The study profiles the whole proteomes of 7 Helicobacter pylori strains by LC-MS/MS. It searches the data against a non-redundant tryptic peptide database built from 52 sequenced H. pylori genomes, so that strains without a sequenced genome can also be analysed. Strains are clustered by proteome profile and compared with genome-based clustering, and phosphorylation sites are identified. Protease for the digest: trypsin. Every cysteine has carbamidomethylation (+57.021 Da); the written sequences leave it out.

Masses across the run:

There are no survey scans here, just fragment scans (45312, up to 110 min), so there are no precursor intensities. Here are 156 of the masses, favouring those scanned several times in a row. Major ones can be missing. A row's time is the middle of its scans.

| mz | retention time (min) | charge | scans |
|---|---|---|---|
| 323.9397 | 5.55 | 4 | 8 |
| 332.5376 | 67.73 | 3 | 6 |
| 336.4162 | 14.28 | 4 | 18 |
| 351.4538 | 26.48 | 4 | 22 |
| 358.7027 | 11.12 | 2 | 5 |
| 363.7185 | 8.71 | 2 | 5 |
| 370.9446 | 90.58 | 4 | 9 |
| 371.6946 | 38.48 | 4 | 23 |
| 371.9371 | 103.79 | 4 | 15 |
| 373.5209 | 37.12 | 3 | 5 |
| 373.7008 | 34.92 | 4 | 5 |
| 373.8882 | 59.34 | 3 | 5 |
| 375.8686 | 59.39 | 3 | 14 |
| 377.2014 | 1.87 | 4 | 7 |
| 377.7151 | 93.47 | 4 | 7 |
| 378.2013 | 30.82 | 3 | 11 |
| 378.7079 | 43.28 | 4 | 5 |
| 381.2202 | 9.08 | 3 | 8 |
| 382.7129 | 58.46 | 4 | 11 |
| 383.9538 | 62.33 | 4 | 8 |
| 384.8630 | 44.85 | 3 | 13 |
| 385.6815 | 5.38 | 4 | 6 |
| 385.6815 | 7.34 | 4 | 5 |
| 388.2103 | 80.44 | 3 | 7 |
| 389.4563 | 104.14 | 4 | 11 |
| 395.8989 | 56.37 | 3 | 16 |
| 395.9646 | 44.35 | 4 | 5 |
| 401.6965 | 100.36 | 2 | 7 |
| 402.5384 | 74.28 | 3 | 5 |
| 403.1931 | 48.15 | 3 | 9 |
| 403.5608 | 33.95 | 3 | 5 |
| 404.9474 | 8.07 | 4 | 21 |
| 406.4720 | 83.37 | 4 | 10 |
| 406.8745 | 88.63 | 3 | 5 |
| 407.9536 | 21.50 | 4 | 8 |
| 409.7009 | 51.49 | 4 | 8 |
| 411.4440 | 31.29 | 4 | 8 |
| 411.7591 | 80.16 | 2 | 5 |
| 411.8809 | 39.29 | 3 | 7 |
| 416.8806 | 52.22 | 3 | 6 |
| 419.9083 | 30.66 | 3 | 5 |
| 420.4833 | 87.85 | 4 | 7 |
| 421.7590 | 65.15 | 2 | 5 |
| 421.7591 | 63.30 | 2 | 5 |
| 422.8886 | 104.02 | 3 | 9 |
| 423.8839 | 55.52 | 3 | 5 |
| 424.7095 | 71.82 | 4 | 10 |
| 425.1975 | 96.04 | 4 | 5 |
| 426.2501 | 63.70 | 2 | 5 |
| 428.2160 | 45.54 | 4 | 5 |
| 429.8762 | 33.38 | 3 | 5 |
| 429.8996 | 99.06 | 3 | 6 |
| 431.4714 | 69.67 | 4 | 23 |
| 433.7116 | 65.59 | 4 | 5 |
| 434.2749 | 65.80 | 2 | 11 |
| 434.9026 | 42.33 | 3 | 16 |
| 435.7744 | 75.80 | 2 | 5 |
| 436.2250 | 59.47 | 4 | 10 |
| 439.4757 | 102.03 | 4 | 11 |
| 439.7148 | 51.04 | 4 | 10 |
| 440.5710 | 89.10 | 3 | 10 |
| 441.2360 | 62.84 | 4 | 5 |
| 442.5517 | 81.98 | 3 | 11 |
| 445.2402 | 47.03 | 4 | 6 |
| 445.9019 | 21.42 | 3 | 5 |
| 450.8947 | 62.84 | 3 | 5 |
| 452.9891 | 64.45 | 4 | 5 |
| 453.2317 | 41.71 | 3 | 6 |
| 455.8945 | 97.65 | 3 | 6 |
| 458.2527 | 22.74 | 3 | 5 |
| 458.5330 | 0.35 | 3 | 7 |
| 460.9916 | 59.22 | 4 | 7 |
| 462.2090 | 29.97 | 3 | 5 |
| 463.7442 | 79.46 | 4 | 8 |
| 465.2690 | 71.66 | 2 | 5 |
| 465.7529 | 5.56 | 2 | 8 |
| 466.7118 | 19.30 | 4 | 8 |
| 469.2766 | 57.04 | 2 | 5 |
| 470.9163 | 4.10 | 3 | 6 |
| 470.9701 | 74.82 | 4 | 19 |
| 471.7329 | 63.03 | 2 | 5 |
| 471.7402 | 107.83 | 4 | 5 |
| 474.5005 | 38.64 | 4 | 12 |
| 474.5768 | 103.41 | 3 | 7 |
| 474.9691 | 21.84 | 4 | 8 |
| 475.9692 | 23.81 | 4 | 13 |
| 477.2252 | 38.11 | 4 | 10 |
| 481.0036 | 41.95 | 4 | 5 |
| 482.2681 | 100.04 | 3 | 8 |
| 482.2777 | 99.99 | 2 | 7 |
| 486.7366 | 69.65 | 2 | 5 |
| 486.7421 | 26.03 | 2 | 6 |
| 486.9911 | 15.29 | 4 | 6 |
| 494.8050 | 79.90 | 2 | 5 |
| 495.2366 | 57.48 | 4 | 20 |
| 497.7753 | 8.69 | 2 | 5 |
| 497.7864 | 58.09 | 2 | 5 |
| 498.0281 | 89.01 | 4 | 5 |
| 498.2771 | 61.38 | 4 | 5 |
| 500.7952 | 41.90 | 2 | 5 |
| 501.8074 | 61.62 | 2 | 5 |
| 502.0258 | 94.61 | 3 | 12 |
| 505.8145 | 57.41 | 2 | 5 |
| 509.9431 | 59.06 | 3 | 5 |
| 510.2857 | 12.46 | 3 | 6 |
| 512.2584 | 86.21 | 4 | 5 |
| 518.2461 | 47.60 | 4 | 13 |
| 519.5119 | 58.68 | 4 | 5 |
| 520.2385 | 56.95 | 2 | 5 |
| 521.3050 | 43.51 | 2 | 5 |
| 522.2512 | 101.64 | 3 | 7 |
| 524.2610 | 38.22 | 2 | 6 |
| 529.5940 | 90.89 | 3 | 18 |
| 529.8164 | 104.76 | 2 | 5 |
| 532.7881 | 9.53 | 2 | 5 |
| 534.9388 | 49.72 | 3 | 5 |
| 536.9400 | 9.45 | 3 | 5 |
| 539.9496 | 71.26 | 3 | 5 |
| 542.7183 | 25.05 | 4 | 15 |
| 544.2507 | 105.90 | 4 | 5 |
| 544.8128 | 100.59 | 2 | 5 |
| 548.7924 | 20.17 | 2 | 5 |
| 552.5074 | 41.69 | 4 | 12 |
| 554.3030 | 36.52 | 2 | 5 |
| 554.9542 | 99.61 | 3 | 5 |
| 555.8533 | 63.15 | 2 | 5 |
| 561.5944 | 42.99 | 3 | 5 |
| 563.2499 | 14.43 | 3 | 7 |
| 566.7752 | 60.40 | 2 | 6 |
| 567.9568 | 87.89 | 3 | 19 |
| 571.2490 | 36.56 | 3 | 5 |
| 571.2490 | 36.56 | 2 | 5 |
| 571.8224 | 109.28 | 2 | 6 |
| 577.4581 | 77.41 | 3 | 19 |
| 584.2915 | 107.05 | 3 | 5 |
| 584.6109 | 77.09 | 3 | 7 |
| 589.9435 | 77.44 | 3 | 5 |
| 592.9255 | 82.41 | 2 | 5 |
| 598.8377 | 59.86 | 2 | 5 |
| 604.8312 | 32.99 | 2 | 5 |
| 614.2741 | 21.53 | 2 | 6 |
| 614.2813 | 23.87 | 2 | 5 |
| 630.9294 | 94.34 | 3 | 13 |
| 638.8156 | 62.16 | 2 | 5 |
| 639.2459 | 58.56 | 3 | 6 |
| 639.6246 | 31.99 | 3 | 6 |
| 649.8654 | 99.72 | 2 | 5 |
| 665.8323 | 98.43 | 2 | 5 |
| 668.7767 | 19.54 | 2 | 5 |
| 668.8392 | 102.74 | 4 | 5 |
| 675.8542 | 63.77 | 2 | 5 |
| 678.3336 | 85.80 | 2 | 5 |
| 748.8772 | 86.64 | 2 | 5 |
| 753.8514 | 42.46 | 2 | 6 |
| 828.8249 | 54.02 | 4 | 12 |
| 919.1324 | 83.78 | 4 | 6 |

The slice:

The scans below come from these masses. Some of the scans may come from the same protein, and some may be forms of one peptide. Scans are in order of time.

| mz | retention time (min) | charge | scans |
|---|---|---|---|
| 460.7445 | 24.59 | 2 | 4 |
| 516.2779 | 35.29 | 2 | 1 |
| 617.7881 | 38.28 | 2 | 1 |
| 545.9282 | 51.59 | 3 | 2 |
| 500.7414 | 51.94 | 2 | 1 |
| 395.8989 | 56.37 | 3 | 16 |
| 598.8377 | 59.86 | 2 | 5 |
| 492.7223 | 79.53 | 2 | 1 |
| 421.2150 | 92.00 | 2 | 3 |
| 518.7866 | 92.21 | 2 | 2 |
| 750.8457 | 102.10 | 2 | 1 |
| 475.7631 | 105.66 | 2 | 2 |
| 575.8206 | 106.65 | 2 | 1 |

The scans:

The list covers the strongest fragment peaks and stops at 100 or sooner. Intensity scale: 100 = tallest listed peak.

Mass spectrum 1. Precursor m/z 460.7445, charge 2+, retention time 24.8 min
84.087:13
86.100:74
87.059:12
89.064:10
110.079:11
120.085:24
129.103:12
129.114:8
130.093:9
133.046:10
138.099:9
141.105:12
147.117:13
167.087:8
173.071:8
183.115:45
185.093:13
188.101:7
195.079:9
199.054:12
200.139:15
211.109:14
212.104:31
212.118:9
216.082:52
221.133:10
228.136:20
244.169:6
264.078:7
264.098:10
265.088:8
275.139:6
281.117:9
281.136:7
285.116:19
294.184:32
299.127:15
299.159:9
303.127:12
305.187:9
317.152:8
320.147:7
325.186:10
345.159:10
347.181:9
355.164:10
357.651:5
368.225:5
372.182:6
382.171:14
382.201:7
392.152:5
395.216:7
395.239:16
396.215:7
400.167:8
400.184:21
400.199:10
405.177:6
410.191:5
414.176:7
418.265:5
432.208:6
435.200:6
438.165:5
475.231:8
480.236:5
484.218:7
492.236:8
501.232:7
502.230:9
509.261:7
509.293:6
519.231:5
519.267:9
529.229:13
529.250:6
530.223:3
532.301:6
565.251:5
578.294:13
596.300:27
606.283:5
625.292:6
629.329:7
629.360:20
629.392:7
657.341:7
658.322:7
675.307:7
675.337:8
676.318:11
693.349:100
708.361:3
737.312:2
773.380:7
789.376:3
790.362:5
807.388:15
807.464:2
Proposed peptide: INPSNTFK
Confidence: probable, 95%
Source protein: TonB-dependent receptor family protein (F7218_04630, A0A7K1P0Z6)
Explained peaks:
129.103 → y1-H2O
200.139 → a2
211.109 → b2-NH3
228.136 → b2
285.116 → internal SNT-H2O
294.184 → y2
303.127 → internal SNT
325.186 → b3
347.181 → y6++
492.236 → y4-NH3
578.294 → y5-H2O
596.300 → y5
675.337 → y6-H2O
676.318 → y6-NH3
693.349 → y6
789.376 → y7-H2O
790.362 → y7-NH3
807.388 → y7

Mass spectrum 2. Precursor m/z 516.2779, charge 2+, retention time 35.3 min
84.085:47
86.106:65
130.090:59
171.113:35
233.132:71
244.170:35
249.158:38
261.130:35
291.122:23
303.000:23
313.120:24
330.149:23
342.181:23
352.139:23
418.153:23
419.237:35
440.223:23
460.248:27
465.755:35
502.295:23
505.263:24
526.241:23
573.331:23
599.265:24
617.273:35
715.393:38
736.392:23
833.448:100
Proposed peptide: TPPYLQNAK
Confidence: confident, 99%
Source protein: Campylobacter invasion antigen D C-terminal domain-containing protein (B0X41_03535, A0AB36KDK2)
Explained peaks:
171.113 → a2
460.248 → y4
465.755 → y8++
573.331 → y5
736.392 → y6
833.448 → y7

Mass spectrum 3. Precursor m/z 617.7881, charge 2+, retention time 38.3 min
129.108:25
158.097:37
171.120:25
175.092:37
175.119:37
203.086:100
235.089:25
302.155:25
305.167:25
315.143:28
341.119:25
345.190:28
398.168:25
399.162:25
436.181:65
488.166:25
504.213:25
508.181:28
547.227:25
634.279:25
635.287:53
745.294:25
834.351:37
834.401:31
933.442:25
Proposed peptide: MAVVAEPTCEK
Confidence: confident, 99%
Source protein: Succinyl-diaminopimelate desuccinylase (dapE, A0AAE7PE17)
Explained peaks:
175.092 → a2
203.086 → b2
302.155 → b3
436.181 → y3
634.279 → y5
834.351 → y7
933.442 → y8

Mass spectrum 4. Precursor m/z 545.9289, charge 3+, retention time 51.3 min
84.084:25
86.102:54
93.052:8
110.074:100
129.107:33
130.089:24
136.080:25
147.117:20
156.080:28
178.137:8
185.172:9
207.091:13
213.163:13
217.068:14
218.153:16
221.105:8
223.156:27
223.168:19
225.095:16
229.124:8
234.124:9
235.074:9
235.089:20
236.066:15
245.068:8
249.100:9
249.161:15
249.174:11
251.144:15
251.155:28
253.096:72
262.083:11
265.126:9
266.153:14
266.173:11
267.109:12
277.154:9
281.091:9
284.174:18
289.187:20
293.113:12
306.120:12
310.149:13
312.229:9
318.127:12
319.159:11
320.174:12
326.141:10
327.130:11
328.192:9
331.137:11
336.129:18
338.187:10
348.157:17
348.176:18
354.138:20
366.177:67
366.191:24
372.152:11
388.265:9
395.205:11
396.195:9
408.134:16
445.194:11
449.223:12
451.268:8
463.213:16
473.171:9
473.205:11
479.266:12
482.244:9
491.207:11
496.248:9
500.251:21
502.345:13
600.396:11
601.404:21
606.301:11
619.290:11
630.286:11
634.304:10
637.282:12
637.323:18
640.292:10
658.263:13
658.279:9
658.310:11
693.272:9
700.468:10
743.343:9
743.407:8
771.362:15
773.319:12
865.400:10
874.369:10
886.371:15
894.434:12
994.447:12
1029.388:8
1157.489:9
Proposed peptide: IDHLYEDLHSEHK
Confidence: probable, 90%
Source protein: GDP-mannose 4,6-dehydratase (gmd, A0A238GTB9)
Explained peaks:
284.174 → y2
310.149 → y5-H2O++
319.159 → y5++
338.187 → a3
366.177 → b3
395.205 → y3-H2O
396.195 → y3-NH3
451.268 → a4
479.266 → b4
482.244 → y4-H2O
500.251 → y4
619.290 → y5-H2O
771.362 → b6
865.400 → y7
994.447 → y8

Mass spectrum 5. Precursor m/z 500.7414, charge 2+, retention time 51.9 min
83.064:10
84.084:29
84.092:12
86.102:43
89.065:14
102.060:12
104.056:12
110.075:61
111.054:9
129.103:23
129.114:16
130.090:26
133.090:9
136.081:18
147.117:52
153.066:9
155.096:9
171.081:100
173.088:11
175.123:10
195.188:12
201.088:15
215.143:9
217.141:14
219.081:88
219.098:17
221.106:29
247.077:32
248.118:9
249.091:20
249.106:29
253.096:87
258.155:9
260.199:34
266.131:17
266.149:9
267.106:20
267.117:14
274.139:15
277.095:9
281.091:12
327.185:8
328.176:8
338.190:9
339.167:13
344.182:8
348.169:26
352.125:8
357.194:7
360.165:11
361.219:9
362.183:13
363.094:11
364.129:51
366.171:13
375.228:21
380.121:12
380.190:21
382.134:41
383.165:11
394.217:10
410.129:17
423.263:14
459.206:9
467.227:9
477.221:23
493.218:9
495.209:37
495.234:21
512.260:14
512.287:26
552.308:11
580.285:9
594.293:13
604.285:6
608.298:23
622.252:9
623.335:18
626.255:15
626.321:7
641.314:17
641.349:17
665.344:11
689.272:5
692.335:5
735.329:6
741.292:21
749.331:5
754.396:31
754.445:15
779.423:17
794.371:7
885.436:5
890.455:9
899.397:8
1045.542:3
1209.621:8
Proposed peptide: DMLEHDLK
Confidence: confident, 99%
Source protein: a variant or close relative of GDP-mannose 4,6-dehydratase (gmd, A0A238GTB9)
Explained peaks:
104.056 → imm M
129.103 → y1-H2O
130.090 → y1-NH3
219.081 → a2
247.077 → b2
260.199 → y2
360.165 → b3
375.228 → y3
512.287 → y4
626.255 → b5
641.314 → y5
741.292 → b6
754.396 → y6
885.436 → y7

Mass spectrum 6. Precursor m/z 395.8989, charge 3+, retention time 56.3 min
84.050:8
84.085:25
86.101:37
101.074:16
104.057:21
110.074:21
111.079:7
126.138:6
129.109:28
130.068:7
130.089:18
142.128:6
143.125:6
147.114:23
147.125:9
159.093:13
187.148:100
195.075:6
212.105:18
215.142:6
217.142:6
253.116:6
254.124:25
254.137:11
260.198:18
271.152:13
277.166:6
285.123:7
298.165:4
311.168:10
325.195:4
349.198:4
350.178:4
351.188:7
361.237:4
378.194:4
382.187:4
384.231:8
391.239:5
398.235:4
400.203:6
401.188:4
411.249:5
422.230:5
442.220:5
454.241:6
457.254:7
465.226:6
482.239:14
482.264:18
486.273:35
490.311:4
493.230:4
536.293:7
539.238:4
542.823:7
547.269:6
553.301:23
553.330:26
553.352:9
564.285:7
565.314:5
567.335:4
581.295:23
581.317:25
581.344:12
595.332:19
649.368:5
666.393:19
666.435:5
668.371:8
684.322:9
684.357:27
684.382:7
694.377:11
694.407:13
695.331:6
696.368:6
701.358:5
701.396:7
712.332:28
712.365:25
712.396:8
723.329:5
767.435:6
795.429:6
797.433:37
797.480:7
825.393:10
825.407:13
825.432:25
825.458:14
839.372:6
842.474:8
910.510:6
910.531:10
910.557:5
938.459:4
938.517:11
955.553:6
Proposed peptide: TLNRPNVMIK
Confidence: probable, 90%
Source protein: Transaldolase (tal, A0AAE7P948)
Explained peaks:
130.089 → y1-NH3
147.114 → y1
187.148 → a2
215.142 → b2
260.198 → y2
311.168 → b3-H2O
391.239 → y3
398.235 → b7++
486.273 → y8++
490.311 → y4
542.823 → y9++
565.314 → b5-NH3
684.382 → y6-NH3
696.368 → b6
701.396 → y6

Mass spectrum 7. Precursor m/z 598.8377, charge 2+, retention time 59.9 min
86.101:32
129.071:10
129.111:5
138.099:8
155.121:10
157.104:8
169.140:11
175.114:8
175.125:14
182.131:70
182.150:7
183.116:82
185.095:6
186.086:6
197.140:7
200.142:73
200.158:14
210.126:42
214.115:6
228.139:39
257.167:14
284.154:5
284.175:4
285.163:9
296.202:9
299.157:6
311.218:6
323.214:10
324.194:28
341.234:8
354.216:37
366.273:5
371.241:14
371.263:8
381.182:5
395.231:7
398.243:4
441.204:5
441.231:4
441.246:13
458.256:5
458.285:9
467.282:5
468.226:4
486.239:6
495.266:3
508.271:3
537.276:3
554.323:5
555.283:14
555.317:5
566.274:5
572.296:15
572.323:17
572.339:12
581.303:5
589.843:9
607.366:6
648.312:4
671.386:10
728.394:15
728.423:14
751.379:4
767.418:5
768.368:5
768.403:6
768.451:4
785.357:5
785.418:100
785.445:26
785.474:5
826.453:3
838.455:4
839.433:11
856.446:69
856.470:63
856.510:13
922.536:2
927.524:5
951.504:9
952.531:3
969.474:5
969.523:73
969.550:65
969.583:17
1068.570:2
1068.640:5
Proposed peptide: QVIAGGVNSPVR
Confidence: confident, 99%
Source protein: Glutamate-1-semialdehyde 2,1-aminomutase (hemL, P56115)
Explained peaks:
200.142 → a2
210.126 → b2-H2O
323.214 → b3-H2O
324.194 → b3-NH3
354.216 → y3-NH3
371.241 → y3
395.231 → b4-NH3
441.246 → y4-NH3
555.283 → y5-NH3
572.323 → y5
589.843 → prec-H2O++
607.366 → b7-H2O
671.386 → y6
728.394 → y7
767.418 → y8-H2O
768.403 → y8-NH3
785.418 → y8
826.453 → b9
838.455 → y9-H2O
839.433 → y9-NH3
856.470 → y9
952.531 → y10-NH3
969.550 → y10

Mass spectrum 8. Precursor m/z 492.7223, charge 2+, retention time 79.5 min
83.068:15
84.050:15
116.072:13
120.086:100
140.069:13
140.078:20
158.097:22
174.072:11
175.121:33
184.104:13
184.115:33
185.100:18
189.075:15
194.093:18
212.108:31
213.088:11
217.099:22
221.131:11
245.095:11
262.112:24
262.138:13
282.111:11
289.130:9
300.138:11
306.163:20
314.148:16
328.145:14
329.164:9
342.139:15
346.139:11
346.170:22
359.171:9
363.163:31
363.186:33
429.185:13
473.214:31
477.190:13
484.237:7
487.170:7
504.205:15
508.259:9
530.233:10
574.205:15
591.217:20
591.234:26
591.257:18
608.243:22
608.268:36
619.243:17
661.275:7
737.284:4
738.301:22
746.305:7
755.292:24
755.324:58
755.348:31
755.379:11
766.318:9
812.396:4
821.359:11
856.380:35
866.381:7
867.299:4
Proposed peptide: QTFNMGMR
Confidence: confident, 99%
Source protein: TonB-dependent receptor family protein (F7218_04630, A0A7K1P0Z6)
Explained peaks:
175.121 → y1
212.108 → b2-H2O
213.088 → b2-NH3
289.130 → y2-NH3
306.163 → y2
359.171 → b3-H2O
363.186 → y3
473.214 → b4-H2O
477.190 → y4-NH3
591.234 → y5-NH3
608.268 → y5
661.275 → b6-H2O
738.301 → y6-NH3
755.324 → y6
856.380 → y7

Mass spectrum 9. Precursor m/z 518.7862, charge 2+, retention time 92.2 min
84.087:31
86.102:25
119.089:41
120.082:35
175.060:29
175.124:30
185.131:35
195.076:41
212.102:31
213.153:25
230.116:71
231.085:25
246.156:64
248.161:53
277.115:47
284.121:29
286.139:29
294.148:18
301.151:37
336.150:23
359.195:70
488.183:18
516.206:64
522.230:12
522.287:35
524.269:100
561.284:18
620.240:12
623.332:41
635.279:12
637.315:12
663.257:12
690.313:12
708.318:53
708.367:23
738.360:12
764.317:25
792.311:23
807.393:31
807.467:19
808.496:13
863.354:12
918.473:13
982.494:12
Proposed peptide: TQALVFETK
Confidence: confident, 99%
Source protein: Uncharacterized RNA pseudouridine synthase HP_0347 (HP_0347, O25114)
Explained peaks:
120.082 → imm F
212.102 → b2-H2O
230.116 → b2
248.161 → y2
284.121 → b3-NH3
301.151 → b3
359.195 → y3-H2O
524.269 → y4
623.332 → y5
807.467 → y7

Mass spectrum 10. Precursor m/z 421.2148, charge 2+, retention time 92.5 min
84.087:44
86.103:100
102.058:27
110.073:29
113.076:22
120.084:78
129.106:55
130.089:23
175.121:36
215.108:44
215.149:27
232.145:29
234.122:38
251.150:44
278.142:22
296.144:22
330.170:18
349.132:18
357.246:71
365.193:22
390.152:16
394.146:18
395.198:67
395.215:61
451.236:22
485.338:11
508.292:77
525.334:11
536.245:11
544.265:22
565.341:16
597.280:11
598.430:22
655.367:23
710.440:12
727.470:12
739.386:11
Proposed peptide: EGFLYGR
Confidence: confident, 99%
Source protein: Succinyl-diaminopimelate desuccinylase (dapE, A0AAE7PE17)
Explained peaks:
120.084 → imm F
175.121 → y1
232.145 → y2
395.198 → y3
508.292 → y4
655.367 → y5

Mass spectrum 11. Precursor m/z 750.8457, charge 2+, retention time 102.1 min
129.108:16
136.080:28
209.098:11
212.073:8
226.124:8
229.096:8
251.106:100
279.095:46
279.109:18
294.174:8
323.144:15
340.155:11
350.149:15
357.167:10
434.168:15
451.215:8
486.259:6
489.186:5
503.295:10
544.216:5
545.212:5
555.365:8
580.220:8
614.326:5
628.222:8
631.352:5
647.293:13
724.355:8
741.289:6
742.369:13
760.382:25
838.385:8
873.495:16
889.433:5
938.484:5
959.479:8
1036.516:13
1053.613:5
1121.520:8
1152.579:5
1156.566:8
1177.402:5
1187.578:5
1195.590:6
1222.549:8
Proposed peptide: DYADYLEQNNKK
Confidence: probable, 90%
Source protein: a variant or close relative of ABC transporter substrate-binding protein (HGK51_01530, A0ABD7CB08)
Explained peaks:
251.106 → a2
279.095 → b2
486.259 → y4-NH3
503.295 → y4
614.326 → y5-NH3
628.222 → b5
631.352 → y5
760.382 → y6
873.495 → y7

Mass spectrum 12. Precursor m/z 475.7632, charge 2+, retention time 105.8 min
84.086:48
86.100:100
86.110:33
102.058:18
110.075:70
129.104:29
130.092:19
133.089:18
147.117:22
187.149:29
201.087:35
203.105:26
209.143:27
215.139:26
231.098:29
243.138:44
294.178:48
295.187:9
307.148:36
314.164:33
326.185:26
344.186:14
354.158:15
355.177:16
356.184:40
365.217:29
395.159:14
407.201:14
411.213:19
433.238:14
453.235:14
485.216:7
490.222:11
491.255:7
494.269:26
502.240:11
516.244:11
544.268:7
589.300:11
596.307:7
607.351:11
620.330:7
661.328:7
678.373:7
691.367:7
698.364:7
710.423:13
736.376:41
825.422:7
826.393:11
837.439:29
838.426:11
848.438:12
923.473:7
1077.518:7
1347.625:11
Proposed peptide: ITEIEAFK
Confidence: confident, 99%
Source protein: Transaldolase (tal, A0AAE7P948)
Explained peaks:
129.104 → y1-H2O
215.139 → b2
294.178 → y2
344.186 → b3
365.217 → y3
494.269 → y4
607.351 → y5
736.376 → y6
837.439 → y7

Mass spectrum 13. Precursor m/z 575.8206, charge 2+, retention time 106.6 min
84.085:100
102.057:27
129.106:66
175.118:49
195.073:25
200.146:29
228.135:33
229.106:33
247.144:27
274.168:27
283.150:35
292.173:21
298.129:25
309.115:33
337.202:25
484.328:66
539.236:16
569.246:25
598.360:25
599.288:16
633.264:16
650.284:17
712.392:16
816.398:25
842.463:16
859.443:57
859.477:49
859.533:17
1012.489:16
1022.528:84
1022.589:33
Proposed peptide: KYFNNPLVR
Confidence: confident, 99%
Source protein: ABC transporter substrate-binding protein (HGK51_01530, A0ABD7CB08)
Explained peaks:
175.118 → y1
484.328 → y4
598.360 → y5
650.284 → b5-NH3
712.392 → y6
842.463 → y7-NH3
859.443 → b7-H2O
859.477 → y7
1022.528 → y8

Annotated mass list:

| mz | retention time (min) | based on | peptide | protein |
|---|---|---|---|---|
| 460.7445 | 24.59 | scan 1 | INPSNTFK | TonB-dependent receptor family protein (A0A7K1P0Z6) |
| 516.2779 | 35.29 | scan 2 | TPPYLQNAK | Campylobacter invasion antigen D C-terminal domain-containing protein (A0AB36KDK2) |
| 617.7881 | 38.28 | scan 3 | MAVVAEPTCEK | dapE |
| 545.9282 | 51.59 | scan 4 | IDHLYEDLHSEHK | gmd |
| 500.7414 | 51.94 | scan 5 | DMLEHDLK | a variant or close relative of gmd |
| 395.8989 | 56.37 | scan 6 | TLNRPNVMIK | tal |
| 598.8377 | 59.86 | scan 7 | QVIAGGVNSPVR | hemL |
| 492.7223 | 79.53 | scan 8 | QTFNMGMR | TonB-dependent receptor family protein (A0A7K1P0Z6) |
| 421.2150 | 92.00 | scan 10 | EGFLYGR | dapE |
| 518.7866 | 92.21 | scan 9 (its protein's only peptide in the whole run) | TQALVFETK | HP_0347 (rests on one peptide) |
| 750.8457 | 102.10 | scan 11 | DYADYLEQNNKK | a variant or close relative of ABC transporter substrate-binding protein (A0ABD7CB08) |
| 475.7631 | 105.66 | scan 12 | ITEIEAFK | tal |
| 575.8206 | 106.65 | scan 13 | KYFNNPLVR | ABC transporter substrate-binding protein (A0ABD7CB08) |

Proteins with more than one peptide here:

- Scans 1 and 8: 2 peptides of TonB-dependent receptor family protein (F7218_04630, A0A7K1P0Z6). These scans cover residues 271-278 and 427-434 of its 790 residues.
- Scans 3 and 10: 2 peptides of Succinyl-diaminopimelate desuccinylase (dapE, A0AAE7PE17). These scans cover residues 110-116 and 175-185 of its 393 residues.
- Scans 4 and 5: 2 peptides of GDP-mannose 4,6-dehydratase (gmd, A0A238GTB9) or of its close relatives.
- Scans 6 and 12: 2 peptides of Transaldolase (tal, A0AAE7P948). These scans cover residues 118-127 and 273-280 of its 316 residues.
- Scans 11 and 13: 2 peptides of ABC transporter substrate-binding protein (HGK51_01530, A0ABD7CB08) or of its close relatives.